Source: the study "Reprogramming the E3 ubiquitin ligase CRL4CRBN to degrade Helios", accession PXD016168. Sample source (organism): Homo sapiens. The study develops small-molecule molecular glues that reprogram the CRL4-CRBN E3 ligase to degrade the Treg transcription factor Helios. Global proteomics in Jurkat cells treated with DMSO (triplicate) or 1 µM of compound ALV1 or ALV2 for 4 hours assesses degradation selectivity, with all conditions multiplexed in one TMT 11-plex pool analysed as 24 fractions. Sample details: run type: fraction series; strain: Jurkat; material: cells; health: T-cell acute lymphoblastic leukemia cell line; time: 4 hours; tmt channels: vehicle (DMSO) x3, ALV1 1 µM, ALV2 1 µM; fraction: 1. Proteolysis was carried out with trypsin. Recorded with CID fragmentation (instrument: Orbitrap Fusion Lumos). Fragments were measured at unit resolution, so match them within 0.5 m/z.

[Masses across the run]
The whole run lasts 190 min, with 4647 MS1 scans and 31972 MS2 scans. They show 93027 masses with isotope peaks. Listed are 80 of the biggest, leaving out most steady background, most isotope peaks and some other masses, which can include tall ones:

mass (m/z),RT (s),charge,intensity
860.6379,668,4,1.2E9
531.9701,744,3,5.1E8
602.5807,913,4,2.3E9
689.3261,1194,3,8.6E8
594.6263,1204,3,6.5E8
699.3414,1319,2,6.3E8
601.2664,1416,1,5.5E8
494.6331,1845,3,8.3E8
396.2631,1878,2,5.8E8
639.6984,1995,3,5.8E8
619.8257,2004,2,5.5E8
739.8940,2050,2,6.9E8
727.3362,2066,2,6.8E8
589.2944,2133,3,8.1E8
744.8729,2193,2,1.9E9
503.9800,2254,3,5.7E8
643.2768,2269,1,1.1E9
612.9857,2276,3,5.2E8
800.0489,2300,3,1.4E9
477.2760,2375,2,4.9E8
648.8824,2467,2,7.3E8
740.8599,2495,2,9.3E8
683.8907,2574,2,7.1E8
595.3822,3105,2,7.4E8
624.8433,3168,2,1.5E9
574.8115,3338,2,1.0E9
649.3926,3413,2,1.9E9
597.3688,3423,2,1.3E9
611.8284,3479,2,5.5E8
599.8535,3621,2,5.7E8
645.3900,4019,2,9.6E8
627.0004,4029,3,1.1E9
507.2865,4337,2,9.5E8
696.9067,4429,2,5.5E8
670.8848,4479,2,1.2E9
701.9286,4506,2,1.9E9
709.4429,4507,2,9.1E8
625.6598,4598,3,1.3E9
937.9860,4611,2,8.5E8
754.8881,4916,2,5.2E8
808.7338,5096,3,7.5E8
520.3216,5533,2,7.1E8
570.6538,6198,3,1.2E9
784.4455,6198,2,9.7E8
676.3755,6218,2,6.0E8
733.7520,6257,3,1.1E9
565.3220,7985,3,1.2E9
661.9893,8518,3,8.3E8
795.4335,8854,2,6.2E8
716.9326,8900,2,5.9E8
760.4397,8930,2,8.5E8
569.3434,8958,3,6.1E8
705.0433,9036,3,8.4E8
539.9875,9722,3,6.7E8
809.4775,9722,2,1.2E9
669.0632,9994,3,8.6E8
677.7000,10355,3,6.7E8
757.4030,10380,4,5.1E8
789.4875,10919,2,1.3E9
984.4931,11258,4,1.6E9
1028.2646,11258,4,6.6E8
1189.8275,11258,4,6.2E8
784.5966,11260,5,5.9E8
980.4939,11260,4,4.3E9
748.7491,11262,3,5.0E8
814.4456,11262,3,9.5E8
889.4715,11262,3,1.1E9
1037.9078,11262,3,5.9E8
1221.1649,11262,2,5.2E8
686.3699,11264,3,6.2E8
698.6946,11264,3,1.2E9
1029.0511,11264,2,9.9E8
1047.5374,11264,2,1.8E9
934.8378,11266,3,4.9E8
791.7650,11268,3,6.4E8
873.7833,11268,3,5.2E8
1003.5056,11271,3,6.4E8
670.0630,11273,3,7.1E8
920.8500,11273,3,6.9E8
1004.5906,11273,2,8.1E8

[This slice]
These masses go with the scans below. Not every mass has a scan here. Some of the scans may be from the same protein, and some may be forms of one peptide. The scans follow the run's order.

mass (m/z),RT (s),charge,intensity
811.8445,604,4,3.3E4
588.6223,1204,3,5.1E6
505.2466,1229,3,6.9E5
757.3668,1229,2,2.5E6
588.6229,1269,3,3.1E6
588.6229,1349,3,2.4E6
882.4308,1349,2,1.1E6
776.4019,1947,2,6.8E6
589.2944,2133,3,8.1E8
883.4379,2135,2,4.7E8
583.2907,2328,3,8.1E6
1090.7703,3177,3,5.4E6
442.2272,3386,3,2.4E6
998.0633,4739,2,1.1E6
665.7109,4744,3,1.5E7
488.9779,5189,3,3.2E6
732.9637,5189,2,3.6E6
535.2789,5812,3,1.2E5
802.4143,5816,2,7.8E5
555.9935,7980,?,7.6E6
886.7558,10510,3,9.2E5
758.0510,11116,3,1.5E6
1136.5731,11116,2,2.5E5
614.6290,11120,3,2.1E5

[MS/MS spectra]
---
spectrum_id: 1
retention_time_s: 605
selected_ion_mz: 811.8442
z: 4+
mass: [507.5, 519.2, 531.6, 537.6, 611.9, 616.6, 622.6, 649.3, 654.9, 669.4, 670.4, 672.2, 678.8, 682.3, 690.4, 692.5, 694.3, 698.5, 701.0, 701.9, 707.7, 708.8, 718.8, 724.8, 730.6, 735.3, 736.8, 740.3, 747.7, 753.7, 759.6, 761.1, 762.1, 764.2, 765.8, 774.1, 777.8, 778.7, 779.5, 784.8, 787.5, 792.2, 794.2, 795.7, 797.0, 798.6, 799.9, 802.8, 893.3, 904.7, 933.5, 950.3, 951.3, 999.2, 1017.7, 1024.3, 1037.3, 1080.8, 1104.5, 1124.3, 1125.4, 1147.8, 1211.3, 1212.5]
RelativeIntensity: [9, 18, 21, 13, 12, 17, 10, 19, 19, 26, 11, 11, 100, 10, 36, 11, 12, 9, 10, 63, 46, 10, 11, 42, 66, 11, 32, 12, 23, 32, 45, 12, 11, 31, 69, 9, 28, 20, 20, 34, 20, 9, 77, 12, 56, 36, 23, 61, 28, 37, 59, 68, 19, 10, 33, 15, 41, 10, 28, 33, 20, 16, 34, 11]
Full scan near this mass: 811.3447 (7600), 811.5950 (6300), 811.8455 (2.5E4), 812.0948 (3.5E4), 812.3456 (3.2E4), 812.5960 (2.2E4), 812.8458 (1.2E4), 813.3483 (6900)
Ions assigned: 519.2 (y9++) | 678.8 (b18+++) | 682.3 (b11++) | 690.4 (y13++) | 707.7 (b19+++) | 718.8 (y14++) | 736.8 (b20+++) | 764.2 (y6+) | 765.8 (b21+++) | 784.8 (b22+++) | 893.3 (y7+) | 904.7 (b15++ or b25+++) | 933.5 (b16++) | 950.3 (y8+) | 951.3 (y8+ isotope) | 1017.7 (b18++) | 1037.3 (y9+) | 1104.5 (b20++) | 1124.3 (y10+) | 1125.4 (y10+ isotope) | 1211.3 (y11+) | 1212.5 (y11+ isotope)
Likeliest peptide: [TMT6plex]-PQGGDRDGDHVC[Carbamidomethyl]SPTGPASSSGEDDDEDR
Estimated probability: 99%
Also possible: none close
Protein: Phospholipase DDHD1 (DDHD1, Q8NEL9)

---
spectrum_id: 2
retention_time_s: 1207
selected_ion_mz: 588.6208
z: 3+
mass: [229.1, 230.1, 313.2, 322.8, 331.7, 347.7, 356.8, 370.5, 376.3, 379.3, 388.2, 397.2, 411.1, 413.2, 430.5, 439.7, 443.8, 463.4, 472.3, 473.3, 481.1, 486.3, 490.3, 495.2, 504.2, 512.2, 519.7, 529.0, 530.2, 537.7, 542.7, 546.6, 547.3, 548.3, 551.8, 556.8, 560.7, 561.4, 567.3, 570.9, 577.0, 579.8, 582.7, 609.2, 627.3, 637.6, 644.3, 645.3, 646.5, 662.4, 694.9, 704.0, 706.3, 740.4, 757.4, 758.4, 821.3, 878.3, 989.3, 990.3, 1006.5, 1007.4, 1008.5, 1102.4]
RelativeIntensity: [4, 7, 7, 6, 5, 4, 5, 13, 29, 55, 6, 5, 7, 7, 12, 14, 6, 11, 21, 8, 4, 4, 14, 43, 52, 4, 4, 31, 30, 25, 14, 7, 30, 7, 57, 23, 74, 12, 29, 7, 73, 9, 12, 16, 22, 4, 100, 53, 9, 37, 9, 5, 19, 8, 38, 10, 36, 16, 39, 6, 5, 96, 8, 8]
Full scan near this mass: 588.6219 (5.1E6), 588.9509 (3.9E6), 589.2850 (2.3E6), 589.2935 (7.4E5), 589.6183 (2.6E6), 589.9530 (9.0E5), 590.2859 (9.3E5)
Ions assigned: 322.8 (y4++) | 376.3 (y1+) | 379.3 (y5++) | 439.7 (b6++) | 443.8 (y6++) | 463.4 (y7-H2O++) | 472.3 (y7++ or y2-H2O+) | 490.3 (y2+) | 495.2 (b7-H2O++) | 504.2 (b7++) | 547.3 (y3+) | 548.3 (y3+ isotope) | 551.8 (b8-H2O++) | 560.7 (b8++) | 582.7 (precursor-H2O+++) | 609.2 (b9++) | 627.3 (y4-NH3+) | 644.3 (y4+) | 645.3 (y4+ isotope) | 694.9 (b11++) | 706.3 (b4+) | 740.4 (y5-NH3+) | 757.4 (y5+) | 758.4 (y5+ isotope) | 821.3 (b5+) | 878.3 (b6+) | 989.3 (b7-H2O+) | 990.3 (b7-H2O+ isotope) | 1007.4 (b7+) | 1008.5 (b7+ isotope) | 1102.4 (b8-H2O+)
Likeliest peptide: [TMT6plex]-EAM[Oxidation]EDGEID[Dehydrated]GNK[TMT6plex]
Estimated probability: 60%
Also possible: [TMT6plex]-EAM[Oxidation]EDGE[Dehydrated]IDGNK[TMT6plex] 20%
Localization is not certain.
Protein: Nucleolin (NCL, P19338)

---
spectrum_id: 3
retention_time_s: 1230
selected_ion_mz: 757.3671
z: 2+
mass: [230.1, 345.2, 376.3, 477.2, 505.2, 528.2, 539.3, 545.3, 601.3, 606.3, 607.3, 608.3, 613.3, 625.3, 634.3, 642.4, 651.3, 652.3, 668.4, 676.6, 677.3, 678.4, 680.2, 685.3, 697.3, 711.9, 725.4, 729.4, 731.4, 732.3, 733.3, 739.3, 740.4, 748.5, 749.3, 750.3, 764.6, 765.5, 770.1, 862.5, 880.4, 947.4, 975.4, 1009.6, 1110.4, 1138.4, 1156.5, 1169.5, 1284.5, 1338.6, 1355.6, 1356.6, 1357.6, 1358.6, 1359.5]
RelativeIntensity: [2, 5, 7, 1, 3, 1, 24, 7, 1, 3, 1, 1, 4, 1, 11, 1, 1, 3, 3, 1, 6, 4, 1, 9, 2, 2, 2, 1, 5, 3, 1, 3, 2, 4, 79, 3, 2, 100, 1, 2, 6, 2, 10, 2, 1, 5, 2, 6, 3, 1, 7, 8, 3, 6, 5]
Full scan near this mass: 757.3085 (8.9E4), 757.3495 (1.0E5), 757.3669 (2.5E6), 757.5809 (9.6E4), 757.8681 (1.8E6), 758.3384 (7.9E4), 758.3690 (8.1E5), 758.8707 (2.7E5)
Ions assigned: 345.2 (b1+) | 376.3 (y1+) | 477.2 (a2+) | 505.2 (b2+) | 539.3 (y2+) | 606.3 (a3+) | 634.3 (b3+) | 668.4 (y3+) | 731.4 (b4-H2O+) | 732.3 (b4-H2O+ isotope) | 749.3 (b4+) | 750.3 (b4+ isotope) | 765.5 (y4+) | 862.5 (y5-H2O+) | 880.4 (y5+) | 975.4 (b6+) | 1009.6 (y6+) | 1138.4 (b7+) | 1169.5 (y7+)
Likeliest peptide: [TMT6plex]-DC[Carbamidomethyl]EDPEYK[TMT6plex]
Estimated probability: 99%
Also possible: none close
Protein: Chromodomain-helicase-DNA-binding protein 8 (CHD8, Q9HCK8)

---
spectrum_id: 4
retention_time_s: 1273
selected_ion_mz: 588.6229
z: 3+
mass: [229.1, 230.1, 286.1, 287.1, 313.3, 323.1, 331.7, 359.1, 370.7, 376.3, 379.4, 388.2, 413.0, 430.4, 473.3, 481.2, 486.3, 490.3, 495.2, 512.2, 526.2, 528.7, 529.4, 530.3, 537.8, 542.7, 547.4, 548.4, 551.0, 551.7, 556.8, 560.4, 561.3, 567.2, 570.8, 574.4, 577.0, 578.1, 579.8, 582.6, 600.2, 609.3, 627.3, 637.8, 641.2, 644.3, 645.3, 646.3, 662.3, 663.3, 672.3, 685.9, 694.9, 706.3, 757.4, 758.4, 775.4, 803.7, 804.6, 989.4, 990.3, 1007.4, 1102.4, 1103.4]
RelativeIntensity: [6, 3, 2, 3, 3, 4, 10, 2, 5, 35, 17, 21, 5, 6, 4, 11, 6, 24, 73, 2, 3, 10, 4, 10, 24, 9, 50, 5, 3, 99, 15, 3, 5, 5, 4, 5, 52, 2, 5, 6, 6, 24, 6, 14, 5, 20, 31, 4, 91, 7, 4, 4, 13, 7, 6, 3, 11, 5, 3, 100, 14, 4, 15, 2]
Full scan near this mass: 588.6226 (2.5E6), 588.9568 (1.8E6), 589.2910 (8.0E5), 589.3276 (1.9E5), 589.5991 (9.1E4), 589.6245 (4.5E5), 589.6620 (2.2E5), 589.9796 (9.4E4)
Ions assigned: 331.7 (y4++) | 376.3 (y1+) | 388.2 (y5++) | 481.2 (y7++) | 490.3 (y2+) | 495.2 (b7++) | 542.7 (b8-H2O++) | 547.4 (y3+) | 548.4 (y3+ isotope) | 551.7 (b8++) | 600.2 (b9-H2O++) | 609.3 (b9++) | 637.8 (b10++) | 644.3 (y4-H2O+) | 645.3 (y4-NH3+) | 646.3 (y4-NH3+ isotope) | 662.3 (y4+) | 663.3 (y4+ isotope) | 694.9 (b11++) | 706.3 (b4+) | 757.4 (y5-H2O+) | 775.4 (y5+) | 989.4 (b7+) | 990.3 (b7+ isotope) | 1102.4 (b8+) | 1103.4 (b8+ isotope)
Likeliest peptide: [TMT6plex]-EAM[Oxidation]ED[Dehydrated]GEIDGNK[TMT6plex]
Estimated probability: 70%
Also possible: [TMT6plex]-EAM[Oxidation]E[Dehydrated]DGEIDGNK[TMT6plex] 15%
Localization is not certain.
Protein: Nucleolin (NCL, P19338)

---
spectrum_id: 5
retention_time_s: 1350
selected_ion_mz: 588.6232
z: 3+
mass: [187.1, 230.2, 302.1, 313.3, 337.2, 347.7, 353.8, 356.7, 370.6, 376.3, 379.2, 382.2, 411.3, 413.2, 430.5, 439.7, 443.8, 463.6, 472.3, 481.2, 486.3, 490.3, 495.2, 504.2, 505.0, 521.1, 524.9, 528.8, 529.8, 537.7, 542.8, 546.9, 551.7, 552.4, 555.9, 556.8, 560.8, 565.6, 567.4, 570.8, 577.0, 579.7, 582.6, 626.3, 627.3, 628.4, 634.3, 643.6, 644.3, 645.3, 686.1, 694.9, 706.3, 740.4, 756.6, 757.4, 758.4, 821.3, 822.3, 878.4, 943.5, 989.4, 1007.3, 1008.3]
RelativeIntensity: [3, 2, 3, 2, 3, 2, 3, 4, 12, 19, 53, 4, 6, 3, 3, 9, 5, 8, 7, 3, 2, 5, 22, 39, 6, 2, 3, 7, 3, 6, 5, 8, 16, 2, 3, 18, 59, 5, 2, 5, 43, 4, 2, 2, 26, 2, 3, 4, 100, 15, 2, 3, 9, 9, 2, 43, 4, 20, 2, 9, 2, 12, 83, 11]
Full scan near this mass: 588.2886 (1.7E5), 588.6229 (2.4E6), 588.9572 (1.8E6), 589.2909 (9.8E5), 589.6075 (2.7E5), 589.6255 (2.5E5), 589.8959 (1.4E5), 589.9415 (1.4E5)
Ions assigned: 376.3 (y1+) | 379.2 (y5++) | 439.7 (b6++) | 443.8 (y6++) | 490.3 (y2+) | 495.2 (b7-H2O++) | 504.2 (b7++) | 551.7 (b8-H2O++) | 560.8 (b8++) | 626.3 (y4-H2O+) | 627.3 (y4-NH3+) | 628.4 (y4-NH3+ isotope) | 644.3 (y4+) | 645.3 (y4+ isotope) | 706.3 (b4+) | 740.4 (y5-NH3+) | 757.4 (y5+) | 758.4 (y5+ isotope) | 821.3 (b5+) | 822.3 (b5+ isotope) | 878.4 (b6+) | 943.5 (y7+) | 989.4 (b7-H2O+) | 1007.3 (b7+) | 1008.3 (b7+ isotope)
Likeliest peptide: [TMT6plex]-EAM[Oxidation]EDGEID[Dehydrated]GNK[TMT6plex]
Estimated probability: 90%
Also possible: none close
Protein: Nucleolin (NCL, P19338)

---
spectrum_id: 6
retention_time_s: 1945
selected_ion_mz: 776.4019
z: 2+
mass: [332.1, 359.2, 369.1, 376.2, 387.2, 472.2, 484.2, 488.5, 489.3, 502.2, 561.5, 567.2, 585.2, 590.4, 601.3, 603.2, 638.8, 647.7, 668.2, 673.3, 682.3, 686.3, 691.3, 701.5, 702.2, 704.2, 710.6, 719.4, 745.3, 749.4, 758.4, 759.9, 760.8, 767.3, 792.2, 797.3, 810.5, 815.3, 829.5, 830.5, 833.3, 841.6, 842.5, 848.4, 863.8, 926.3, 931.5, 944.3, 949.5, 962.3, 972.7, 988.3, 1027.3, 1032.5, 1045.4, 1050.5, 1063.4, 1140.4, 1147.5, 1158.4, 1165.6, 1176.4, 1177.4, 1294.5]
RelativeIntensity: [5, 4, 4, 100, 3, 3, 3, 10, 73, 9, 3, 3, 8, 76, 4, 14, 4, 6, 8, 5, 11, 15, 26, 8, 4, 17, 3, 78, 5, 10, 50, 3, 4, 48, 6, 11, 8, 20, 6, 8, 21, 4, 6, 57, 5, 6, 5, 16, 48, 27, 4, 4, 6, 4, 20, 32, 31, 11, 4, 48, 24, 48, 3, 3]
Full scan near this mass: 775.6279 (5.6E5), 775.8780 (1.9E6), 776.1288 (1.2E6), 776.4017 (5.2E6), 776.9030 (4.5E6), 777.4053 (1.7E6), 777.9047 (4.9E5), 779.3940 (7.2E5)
Ions assigned: 369.1 (b4-H2O+) | 376.2 (y1+) | 387.2 (b4+) | 472.2 (y2-NH3+) | 484.2 (b5-H2O+) | 489.3 (y2+) | 502.2 (b5+) | 585.2 (b6-H2O+) | 590.4 (y3+) | 603.2 (b6+) | 682.3 (y10-H2O++) | 686.3 (b7-H2O+) | 691.3 (y10++) | 704.2 (b7+) | 719.4 (y4+) | 767.3 (precursor-H2O++) | 815.3 (b8-H2O+) | 830.5 (y5-H2O+) | 833.3 (b8+) | 848.4 (y5+) | 931.5 (y6-H2O+) | 944.3 (b9-H2O+) | 949.5 (y6+) | 962.3 (b9+) | 1032.5 (y7-H2O+) | 1045.4 (b10-H2O+) | 1050.5 (y7+) | 1063.4 (b10+) | 1147.5 (y8-H2O+) | 1158.4 (b11-H2O+) | 1165.6 (y8+) | 1176.4 (b11+) | 1177.4 (b11+ isotope) | 1294.5 (y9+)
Likeliest peptide: GLSEDTTEETLK[TMT6plex]
Estimated probability: 99%
Also possible: none close
Protein: Nucleolin (NCL, P19338)

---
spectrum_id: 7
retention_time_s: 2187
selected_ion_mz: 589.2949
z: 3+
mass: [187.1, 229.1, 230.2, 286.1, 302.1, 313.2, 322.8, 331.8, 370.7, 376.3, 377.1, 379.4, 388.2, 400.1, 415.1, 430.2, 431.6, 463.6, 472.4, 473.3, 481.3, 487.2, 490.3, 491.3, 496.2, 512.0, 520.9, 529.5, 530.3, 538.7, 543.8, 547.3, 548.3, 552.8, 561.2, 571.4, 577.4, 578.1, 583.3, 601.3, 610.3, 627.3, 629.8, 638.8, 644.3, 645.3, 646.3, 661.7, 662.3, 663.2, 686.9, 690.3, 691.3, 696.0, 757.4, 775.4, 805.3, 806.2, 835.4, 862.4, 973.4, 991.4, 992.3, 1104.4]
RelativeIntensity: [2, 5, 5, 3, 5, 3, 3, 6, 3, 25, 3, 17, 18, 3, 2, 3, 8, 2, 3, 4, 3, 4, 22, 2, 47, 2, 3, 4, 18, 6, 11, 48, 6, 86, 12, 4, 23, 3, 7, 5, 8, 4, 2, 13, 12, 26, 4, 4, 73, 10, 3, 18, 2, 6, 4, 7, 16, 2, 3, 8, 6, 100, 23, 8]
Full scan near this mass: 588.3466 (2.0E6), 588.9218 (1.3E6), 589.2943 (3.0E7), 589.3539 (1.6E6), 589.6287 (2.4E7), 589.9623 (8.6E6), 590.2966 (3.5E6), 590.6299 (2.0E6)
Ions assigned: 376.3 (y1+) | 377.1 (y1+ isotope) | 388.2 (y5++) | 430.2 (b2+) | 481.3 (y7++) | 487.2 (b7-H2O++) | 490.3 (y2+) | 491.3 (y2+ isotope) | 496.2 (b7++) | 538.7 (y8++) | 543.8 (b8-H2O++) | 547.3 (y3+) | 548.3 (y3+ isotope) | 552.8 (b8++) | 561.2 (b3+) | 610.3 (b9++) | 629.8 (b10-H2O++) | 638.8 (b10++) | 644.3 (y4-H2O+) | 645.3 (y4-NH3+) | 646.3 (y4-NH3+ isotope) | 662.3 (y4+) | 663.2 (y4+ isotope) | 690.3 (b4+) | 691.3 (b4+ isotope) | 757.4 (y5-H2O+) | 775.4 (y5+) | 805.3 (b5+) | 806.2 (b5+ isotope) | 862.4 (b6+) | 973.4 (b7-H2O+) | 991.4 (b7+) | 992.3 (b7+ isotope) | 1104.4 (b8+)
Likeliest peptide: [TMT6plex]-EAMEDGEIDGNK[TMT6plex]
Estimated probability: 99%
Also possible: none close
Protein: Nucleolin (NCL, P19338)

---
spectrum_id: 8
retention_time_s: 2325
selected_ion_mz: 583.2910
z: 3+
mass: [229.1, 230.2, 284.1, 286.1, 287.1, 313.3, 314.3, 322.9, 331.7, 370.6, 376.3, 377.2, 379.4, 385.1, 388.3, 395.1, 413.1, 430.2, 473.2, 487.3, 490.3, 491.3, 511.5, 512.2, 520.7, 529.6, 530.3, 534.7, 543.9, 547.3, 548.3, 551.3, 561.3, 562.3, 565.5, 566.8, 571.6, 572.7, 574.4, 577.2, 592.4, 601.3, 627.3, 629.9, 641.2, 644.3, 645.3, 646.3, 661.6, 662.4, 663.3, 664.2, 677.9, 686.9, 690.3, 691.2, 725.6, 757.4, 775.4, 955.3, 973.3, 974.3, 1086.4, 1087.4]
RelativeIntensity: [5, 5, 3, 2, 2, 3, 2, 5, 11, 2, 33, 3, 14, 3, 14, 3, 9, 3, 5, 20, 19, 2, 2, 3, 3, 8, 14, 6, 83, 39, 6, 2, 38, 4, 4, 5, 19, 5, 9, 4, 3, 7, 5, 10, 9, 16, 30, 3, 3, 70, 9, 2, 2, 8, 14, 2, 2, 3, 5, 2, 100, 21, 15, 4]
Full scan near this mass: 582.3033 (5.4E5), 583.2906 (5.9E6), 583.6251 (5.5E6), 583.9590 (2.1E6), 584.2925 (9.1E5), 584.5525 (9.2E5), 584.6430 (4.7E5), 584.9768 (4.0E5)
Relative to scan 5, the neutral mass is about 16.00 Da lighter. Shared peaks include scan 5's y1+ and y2+. Shifted by that mass: scan 5's b4+ to 690.3.
Ions assigned: 331.7 (y4++) | 376.3 (y1+) | 377.2 (y1+ isotope) | 388.3 (y5++) | 430.2 (b2+) | 473.2 (y2-NH3+) | 487.3 (b7++) | 490.3 (y2+) | 491.3 (y2+ isotope) | 534.7 (b8-H2O++) | 543.9 (b8++) | 547.3 (y3+) | 548.3 (y3+ isotope) | 561.3 (b3+) | 562.3 (b3+ isotope) | 592.4 (b9-H2O++) | 601.3 (b9++) | 629.9 (b10++) | 644.3 (y4-H2O+) | 645.3 (y4-NH3+) | 646.3 (y4-NH3+ isotope) | 662.4 (y4+) | 663.3 (y4+ isotope) | 677.9 (b11-H2O++) | 690.3 (b4+) | 691.2 (b4+ isotope) | 757.4 (y5-H2O+) | 775.4 (y5+) | 955.3 (b7-H2O+) | 973.3 (b7+) | 974.3 (b7+ isotope) | 1086.4 (b8+) | 1087.4 (b8+ isotope)
Likeliest peptide: [TMT6plex]-EAMED[Dehydrated]GEIDGNK[TMT6plex]
Estimated probability: 60%
Also possible: [TMT6plex]-EAMEDGE[Dehydrated]IDGNK[TMT6plex] 25%
Localization is not certain.
Protein: Nucleolin (NCL, P19338)

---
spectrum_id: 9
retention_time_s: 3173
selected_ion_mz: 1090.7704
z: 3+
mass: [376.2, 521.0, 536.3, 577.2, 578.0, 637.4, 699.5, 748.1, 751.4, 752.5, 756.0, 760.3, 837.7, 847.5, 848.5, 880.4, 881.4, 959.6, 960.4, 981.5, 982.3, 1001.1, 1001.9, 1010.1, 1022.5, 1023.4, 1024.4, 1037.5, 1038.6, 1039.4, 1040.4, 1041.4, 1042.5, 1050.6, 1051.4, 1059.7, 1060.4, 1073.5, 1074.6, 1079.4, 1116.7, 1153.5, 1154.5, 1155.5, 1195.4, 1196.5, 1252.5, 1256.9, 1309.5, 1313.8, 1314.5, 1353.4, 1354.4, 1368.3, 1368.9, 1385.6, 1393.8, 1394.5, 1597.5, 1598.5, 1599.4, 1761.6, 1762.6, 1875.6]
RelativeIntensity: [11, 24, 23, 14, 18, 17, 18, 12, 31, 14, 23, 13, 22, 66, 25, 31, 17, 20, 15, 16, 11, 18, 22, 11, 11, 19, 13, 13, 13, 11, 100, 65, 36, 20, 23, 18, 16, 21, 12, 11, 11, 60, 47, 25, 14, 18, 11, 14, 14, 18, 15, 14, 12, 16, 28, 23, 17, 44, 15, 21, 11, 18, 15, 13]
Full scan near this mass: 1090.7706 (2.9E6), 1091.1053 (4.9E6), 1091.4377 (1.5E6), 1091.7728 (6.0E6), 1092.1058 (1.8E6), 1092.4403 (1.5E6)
Ions assigned: 376.2 (y1+) | 521.0 (y6++) | 536.3 (y2+) | 637.4 (y3+) | 751.4 (y4+) | 752.5 (y4+ isotope) | 756.0 (y11++) | 760.3 (b7+) | 880.4 (y5+) | 881.4 (y5+ isotope) | 959.6 (y14++) | 981.5 (b17++) | 1010.1 (y15++ or b18++) | 1022.5 (y6-H2O+) | 1023.4 (y6-NH3+) | 1024.4 (y6-NH3+ isotope) | 1040.4 (y6+) | 1041.4 (y6+ isotope) | 1050.6 (b19-H2O++) | 1059.7 (b19++) | 1153.5 (y7+) | 1154.5 (y7+ isotope) | 1195.4 (b10+) | 1252.5 (y8+ or b11+) | 1309.5 (y9+) | 1313.8 (y20++) | 1353.4 (b12+) | 1354.4 (b12+ isotope) | 1368.3 (b24++) | 1393.8 (y21++) | 1597.5 (b14+)
Likeliest peptide: VNDGVC[Carbamidomethyl]DC[Carbamidomethyl]C[Carbamidomethyl]DGTDEYNSGVIC[Carbamidomethyl]ENTC[Carbamidomethyl]K[TMT6plex]
Estimated probability: 99%
Also possible: none close
Protein: Glucosidase 2 subunit beta (PRKCSH, P14314)

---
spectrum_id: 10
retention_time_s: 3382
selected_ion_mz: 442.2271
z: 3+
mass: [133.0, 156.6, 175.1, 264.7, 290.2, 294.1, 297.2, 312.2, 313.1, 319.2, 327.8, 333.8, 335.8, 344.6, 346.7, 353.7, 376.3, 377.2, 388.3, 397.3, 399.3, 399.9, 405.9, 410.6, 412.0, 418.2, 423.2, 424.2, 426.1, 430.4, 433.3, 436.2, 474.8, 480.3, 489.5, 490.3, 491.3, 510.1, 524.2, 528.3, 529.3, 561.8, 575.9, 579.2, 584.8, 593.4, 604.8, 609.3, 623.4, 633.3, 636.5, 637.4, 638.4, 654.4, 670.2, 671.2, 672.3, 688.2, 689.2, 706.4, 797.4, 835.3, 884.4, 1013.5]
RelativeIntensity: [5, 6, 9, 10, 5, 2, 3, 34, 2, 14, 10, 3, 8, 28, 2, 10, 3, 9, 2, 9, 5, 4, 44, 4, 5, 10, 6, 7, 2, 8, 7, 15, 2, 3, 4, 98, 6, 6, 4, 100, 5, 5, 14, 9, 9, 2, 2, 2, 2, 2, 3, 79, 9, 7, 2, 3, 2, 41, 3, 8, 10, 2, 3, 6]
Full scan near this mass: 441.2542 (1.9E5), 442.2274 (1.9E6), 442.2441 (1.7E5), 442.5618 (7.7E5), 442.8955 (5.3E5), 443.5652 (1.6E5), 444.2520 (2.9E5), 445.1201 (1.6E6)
Ions assigned: 156.6 (y2++) | 175.1 (y1+) | 294.1 (y2-H2O+) | 312.2 (y2+) | 327.8 (y6++) | 377.2 (b1+) | 418.2 (y7++) | 436.2 (precursor-H2O+++) | 474.8 (y8++) | 490.3 (b2+) | 491.3 (b2+ isotope) | 575.9 (b8++) | 637.4 (y6-NH3+) | 638.4 (y6-NH3+ isotope) | 654.4 (y6+) | 671.2 (b3+) | 797.4 (b5-H2O+) | 835.3 (y7+) | 1013.5 (b7+)
Likeliest peptide: [TMT6plex]-M[Oxidation]LT[Phospho]SGVVHR
Estimated probability: 95%
Also possible: none close
Protein: Pre-mRNA-splicing factor ATP-dependent RNA helicase PRP16 (DHX38, Q92620)

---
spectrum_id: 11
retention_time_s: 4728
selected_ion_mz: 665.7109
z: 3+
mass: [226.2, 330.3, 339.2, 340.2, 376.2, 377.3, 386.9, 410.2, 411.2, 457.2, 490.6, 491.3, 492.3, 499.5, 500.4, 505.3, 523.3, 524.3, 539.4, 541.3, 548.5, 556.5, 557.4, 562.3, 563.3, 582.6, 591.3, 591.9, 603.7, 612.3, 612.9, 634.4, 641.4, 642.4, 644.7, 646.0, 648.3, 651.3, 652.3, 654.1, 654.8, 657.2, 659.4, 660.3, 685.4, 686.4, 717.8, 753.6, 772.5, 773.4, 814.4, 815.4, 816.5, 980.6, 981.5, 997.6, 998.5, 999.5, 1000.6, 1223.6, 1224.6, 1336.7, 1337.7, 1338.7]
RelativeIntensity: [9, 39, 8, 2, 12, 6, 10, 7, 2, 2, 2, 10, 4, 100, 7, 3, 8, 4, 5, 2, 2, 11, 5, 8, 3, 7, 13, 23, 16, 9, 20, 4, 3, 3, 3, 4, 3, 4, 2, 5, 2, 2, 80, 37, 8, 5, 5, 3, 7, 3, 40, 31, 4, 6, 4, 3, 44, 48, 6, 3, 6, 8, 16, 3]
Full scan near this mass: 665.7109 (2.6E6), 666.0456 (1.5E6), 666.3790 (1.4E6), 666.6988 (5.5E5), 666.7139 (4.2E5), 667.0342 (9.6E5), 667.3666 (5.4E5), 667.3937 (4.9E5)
Ions assigned: 330.3 (y4++ or a1+) | 376.2 (y1+) | 386.9 (y5++) | 457.2 (b2+) | 491.3 (y2+) | 492.3 (y2+ isotope) | 499.5 (y7++) | 548.5 (b8++) | 556.5 (b3+) | 557.4 (b3+ isotope) | 562.3 (y3+) | 563.3 (y3+ isotope) | 591.3 (y9++) | 603.7 (b9-H2O++ or b9-NH3++) | 612.3 (b9++) | 641.4 (y4-H2O+) | 659.4 (y4+) | 660.3 (y4+ isotope) | 685.4 (b4+) | 772.5 (y5+) | 773.4 (y5+ isotope) | 814.4 (b5+) | 997.6 (y7+) | 998.5 (b7+) | 1223.6 (b9+) | 1336.7 (b10+)
Likeliest peptide: [TMT6plex]-QVVEEPSPQLPADK[TMT6plex]
Estimated probability: 99%
Also possible: none close
Protein: Dual specificity mitogen-activated protein kinase kinase 6 (MAP2K6, P52564)

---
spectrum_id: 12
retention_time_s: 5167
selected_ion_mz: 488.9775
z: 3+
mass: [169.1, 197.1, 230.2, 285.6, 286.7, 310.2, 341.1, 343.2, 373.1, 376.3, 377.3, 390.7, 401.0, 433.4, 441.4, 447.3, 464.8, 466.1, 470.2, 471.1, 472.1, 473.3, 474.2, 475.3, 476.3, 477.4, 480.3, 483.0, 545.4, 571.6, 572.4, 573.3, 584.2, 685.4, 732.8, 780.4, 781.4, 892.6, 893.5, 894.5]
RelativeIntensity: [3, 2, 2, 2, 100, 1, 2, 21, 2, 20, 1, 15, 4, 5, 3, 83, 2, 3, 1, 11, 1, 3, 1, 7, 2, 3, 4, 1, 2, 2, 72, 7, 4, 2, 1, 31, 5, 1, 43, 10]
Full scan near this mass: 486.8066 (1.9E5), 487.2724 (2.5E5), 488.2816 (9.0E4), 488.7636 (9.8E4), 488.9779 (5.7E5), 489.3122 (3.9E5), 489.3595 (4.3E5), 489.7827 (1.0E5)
Ions assigned: 286.7 (y3++) | 343.2 (y4++) | 376.3 (y1+) | 377.3 (y1+ isotope) | 390.7 (b5++) | 441.4 (y6++) | 447.3 (b6++) | 475.3 (y2+) | 476.3 (y2+ isotope) | 572.4 (y3+) | 573.3 (y3+ isotope) | 584.2 (b3+) | 685.4 (y4+) | 780.4 (b5+) | 781.4 (b5+ isotope) | 893.5 (b6+) | 894.5 (b6+ isotope)
Likeliest peptide: [TMT6plex]-QPEPVIPVK[TMT6plex]
Estimated probability: 99%
Also possible: none close
Protein: Pre-mRNA-splicing factor ATP-dependent RNA helicase PRP16 (DHX38, Q92620)

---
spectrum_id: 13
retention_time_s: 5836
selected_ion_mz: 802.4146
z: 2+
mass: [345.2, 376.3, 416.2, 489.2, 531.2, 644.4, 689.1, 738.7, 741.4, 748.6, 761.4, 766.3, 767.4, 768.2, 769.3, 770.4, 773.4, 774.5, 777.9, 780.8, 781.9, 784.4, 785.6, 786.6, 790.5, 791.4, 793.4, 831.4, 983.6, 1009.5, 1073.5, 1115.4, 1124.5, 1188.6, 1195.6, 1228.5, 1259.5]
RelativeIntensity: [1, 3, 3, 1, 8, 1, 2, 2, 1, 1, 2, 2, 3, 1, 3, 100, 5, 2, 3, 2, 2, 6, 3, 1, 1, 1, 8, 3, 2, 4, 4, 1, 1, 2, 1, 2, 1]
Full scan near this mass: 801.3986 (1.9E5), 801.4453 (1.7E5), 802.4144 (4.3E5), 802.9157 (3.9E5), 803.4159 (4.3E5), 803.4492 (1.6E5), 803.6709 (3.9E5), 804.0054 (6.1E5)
Ions assigned: 345.2 (y3+) | 416.2 (b2+) | 531.2 (b3+) | 773.4 (b5+) | 774.5 (b5+ isotope) | 793.4 (precursor-H2O++) | 831.4 (y7+) | 1073.5 (y9+) | 1188.6 (y10+)
Likeliest peptide: [TMT6plex]-ADDLEPIM[Oxidation]ELGR
Estimated probability: 99%
Also possible: none close
Protein: Dual specificity mitogen-activated protein kinase kinase 6 (MAP2K6, P52564)

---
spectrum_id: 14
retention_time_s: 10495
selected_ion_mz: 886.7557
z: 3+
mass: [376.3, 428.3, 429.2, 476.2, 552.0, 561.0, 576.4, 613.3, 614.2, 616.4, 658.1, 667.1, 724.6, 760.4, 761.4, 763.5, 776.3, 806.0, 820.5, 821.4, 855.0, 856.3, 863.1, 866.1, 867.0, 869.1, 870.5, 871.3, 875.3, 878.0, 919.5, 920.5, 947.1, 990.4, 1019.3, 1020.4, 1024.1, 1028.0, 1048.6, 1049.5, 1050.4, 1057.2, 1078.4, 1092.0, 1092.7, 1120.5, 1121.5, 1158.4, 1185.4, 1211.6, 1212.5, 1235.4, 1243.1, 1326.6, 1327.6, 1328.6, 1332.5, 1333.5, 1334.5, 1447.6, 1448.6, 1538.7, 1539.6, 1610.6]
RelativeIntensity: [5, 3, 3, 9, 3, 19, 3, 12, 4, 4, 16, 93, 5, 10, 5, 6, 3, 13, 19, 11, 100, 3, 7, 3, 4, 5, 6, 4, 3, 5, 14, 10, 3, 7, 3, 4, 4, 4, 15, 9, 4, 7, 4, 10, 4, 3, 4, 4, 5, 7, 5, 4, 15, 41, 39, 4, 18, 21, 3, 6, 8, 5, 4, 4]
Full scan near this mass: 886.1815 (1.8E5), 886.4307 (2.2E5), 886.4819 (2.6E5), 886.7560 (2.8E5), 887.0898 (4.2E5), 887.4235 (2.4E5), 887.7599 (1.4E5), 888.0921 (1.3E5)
Ions assigned: 428.3 (b2+) | 476.2 (y3+) | 561.0 (y8++) | 613.3 (y4+) | 614.2 (y4+ isotope) | 616.4 (b4+) | 658.1 (y10-H2O++ or y10-NH3++) | 667.1 (y10++) | 760.4 (y5+) | 761.4 (y5+ isotope) | 763.5 (b5+) | 806.0 (y12++) | 820.5 (b6+) | 821.4 (b6+ isotope) | 919.5 (b7+) | 920.5 (b7+ isotope) | 1019.3 (y7+) | 1048.6 (b8+) | 1049.5 (b8+ isotope) | 1092.0 (b17++) | 1120.5 (y8+) | 1211.6 (b9+) | 1212.5 (b9+ isotope) | 1235.4 (y9+) | 1243.1 (b19++) | 1326.6 (b10+) | 1327.6 (b10+ isotope) | 1332.5 (y10+) | 1447.6 (y11+) | 1538.7 (b12+) | 1539.6 (b12+ isotope) | 1610.6 (y12+)
Likeliest peptide: [TMT6plex]-VVSTFGVEYDPDTMQFHWDR
Estimated probability: 99%
Also possible: none close
Protein: Chromodomain-helicase-DNA-binding protein 8 (CHD8, Q9HCK8)

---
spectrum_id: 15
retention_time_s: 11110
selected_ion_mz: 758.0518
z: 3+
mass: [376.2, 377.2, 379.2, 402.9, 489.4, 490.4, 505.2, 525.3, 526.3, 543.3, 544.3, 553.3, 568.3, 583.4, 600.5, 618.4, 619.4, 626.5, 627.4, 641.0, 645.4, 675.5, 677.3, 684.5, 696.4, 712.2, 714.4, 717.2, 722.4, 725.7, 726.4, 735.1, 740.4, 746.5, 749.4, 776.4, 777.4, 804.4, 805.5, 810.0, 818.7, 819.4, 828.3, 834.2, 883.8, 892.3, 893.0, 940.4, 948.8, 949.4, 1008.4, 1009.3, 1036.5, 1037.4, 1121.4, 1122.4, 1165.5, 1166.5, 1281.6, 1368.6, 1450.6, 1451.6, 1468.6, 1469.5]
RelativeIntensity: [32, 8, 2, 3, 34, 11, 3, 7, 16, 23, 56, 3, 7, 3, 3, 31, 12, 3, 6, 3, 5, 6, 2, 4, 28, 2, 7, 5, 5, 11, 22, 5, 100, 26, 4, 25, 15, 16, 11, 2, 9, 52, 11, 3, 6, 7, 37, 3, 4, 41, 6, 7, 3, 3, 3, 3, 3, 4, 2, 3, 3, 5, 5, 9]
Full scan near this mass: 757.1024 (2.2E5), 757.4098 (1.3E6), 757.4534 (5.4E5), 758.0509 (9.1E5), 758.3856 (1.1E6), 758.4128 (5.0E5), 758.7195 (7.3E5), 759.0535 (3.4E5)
Ions assigned: 376.2 (y1+) | 377.2 (y1+ isotope) | 402.9 (y4++) | 489.4 (y2+) | 490.4 (y2+ isotope) | 583.4 (b7++) | 618.4 (y3+) | 619.4 (y3+ isotope) | 684.5 (b9++) | 725.7 (b10-H2O++) | 776.4 (b4+) | 777.4 (b4+ isotope) | 804.4 (y4+) | 819.4 (b11-H2O++) | 828.3 (b11++) | 892.3 (b12++) | 949.4 (b13++) | 1036.5 (b6+) | 1165.5 (b7+) | 1450.6 (b10-H2O+) | 1468.6 (b10+)
Likeliest peptide: [TMT6plex]-WC[Carbamidomethyl]SLPYEDSTWELK[TMT6plex]
Estimated probability: 99%
Also possible: none close
Protein: Chromodomain-helicase-DNA-binding protein 8 (CHD8, Q9HCK8) (or a close relative)

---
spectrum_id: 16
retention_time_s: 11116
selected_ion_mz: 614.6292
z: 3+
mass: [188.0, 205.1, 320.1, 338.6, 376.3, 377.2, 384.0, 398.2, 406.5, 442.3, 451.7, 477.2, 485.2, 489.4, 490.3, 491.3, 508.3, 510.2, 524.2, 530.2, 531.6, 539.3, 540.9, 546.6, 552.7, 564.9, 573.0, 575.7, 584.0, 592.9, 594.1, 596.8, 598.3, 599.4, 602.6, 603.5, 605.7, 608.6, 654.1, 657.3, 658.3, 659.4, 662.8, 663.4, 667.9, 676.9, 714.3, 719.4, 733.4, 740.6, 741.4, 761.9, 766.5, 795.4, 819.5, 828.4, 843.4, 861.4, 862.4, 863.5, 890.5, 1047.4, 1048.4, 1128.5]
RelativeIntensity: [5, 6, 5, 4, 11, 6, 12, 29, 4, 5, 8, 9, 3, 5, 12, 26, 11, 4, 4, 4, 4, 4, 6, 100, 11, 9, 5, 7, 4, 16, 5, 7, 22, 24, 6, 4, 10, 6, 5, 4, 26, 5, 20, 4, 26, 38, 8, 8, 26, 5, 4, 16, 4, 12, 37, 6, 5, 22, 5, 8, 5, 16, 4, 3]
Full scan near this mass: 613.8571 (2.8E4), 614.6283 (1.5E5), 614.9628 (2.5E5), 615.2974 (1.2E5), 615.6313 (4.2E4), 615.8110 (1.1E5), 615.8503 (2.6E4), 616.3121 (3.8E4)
Ions assigned: 205.1 (y1+) | 320.1 (y2+) | 398.2 (b4++) | 451.7 (b8+++) | 490.3 (y4+) | 491.3 (b5++) | 508.3 (b10+++) | 524.2 (y8++) | 530.2 (b2+) | 546.6 (b11+++) | 564.9 (b6++) | 592.9 (y9++) | 599.4 (b7-H2O++) | 658.3 (b3+) | 659.4 (b3+ isotope) | 667.9 (b8-H2O++) | 676.9 (b8++) | 714.3 (y6+) | 733.4 (b9++) | 761.9 (b10++) | 795.4 (b4+) | 819.5 (b11++) | 861.4 (y7+) | 862.4 (y7+ isotope) | 1047.4 (y8+) | 1048.4 (y8+ isotope) | 1128.5 (b6+)
Likeliest peptide: [TMT6plex]-NWQHWFSHIGDW
Estimated probability: 99%
Also possible: none close
Protein: Valine--tRNA ligase, mitochondrial (VARS2, Q5ST30)

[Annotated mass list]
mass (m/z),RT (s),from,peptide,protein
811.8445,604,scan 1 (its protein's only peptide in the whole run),[TMT6plex]-PQGGDRDGDHVC[Carbamidomethyl]SPTGPASSSGEDDDEDR,DDHD1 (rests on one peptide)
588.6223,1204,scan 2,[TMT6plex]-EAM[Oxidation]EDGEID[Dehydrated]GNK[TMT6plex] (site uncertain),NCL
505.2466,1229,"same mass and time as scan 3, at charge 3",[TMT6plex]-DC[Carbamidomethyl]EDPEYK[TMT6plex],CHD8
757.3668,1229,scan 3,[TMT6plex]-DC[Carbamidomethyl]EDPEYK[TMT6plex],CHD8
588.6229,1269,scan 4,[TMT6plex]-EAM[Oxidation]ED[Dehydrated]GEIDGNK[TMT6plex] (site uncertain),NCL
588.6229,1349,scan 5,[TMT6plex]-EAM[Oxidation]EDGEID[Dehydrated]GNK[TMT6plex],NCL
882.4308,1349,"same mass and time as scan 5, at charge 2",[TMT6plex]-EAM[Oxidation]EDGEID[Dehydrated]GNK[TMT6plex],NCL
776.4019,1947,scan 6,GLSEDTTEETLK[TMT6plex],NCL
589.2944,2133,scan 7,[TMT6plex]-EAMEDGEIDGNK[TMT6plex],NCL
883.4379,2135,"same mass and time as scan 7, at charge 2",[TMT6plex]-EAMEDGEIDGNK[TMT6plex],NCL
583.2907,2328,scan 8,[TMT6plex]-EAMED[Dehydrated]GEIDGNK[TMT6plex] (site uncertain),NCL
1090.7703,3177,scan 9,VNDGVC[Carbamidomethyl]DC[Carbamidomethyl]C[Carbamidomethyl]DGTDEYNSGVIC[Carbamidomethyl]ENTC[Carbamidomethyl]K[TMT6plex],PRKCSH
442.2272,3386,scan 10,[TMT6plex]-M[Oxidation]LT[Phospho]SGVVHR,DHX38
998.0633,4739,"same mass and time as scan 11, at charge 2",[TMT6plex]-QVVEEPSPQLPADK[TMT6plex],MAP2K6
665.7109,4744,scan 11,[TMT6plex]-QVVEEPSPQLPADK[TMT6plex],MAP2K6
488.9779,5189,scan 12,[TMT6plex]-QPEPVIPVK[TMT6plex],DHX38
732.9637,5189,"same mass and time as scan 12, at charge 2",[TMT6plex]-QPEPVIPVK[TMT6plex],DHX38
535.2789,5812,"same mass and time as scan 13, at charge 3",[TMT6plex]-ADDLEPIM[Oxidation]ELGR,MAP2K6
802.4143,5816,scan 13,[TMT6plex]-ADDLEPIM[Oxidation]ELGR,MAP2K6
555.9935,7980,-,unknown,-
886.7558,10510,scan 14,[TMT6plex]-VVSTFGVEYDPDTMQFHWDR,CHD8
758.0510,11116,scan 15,[TMT6plex]-WC[Carbamidomethyl]SLPYEDSTWELK[TMT6plex],CHD8 (or a close relative)
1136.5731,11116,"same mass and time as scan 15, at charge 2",[TMT6plex]-WC[Carbamidomethyl]SLPYEDSTWELK[TMT6plex],CHD8 (or a close relative)
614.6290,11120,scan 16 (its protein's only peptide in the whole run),[TMT6plex]-NWQHWFSHIGDW,VARS2 (rests on one peptide)

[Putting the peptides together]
- Scans 2, 4, 5, 6, 7 and 8: 2 peptides of Nucleolin (NCL, P19338). These scans cover residues 578-589 and 628-639 of its 710 residues.
- Scans 3, 14 and 15: 3 peptides of Chromodomain-helicase-DNA-binding protein 8 (CHD8, Q9HCK8). These scans cover residues 751-764, 1690-1697 and 1809-1828 of its 2581 residues. 1 of the peptides could also come from a close relative.
- Scans 10 and 12: 2 peptides of Pre-mRNA-splicing factor ATP-dependent RNA helicase PRP16 (DHX38, Q92620). These scans cover residues 382-390 and 426-434 of its 1227 residues.
- Scans 11 and 13: 2 peptides of Dual specificity mitogen-activated protein kinase kinase 6 (MAP2K6, P52564). These scans cover residues 50-61 and 269-282 of its 334 residues.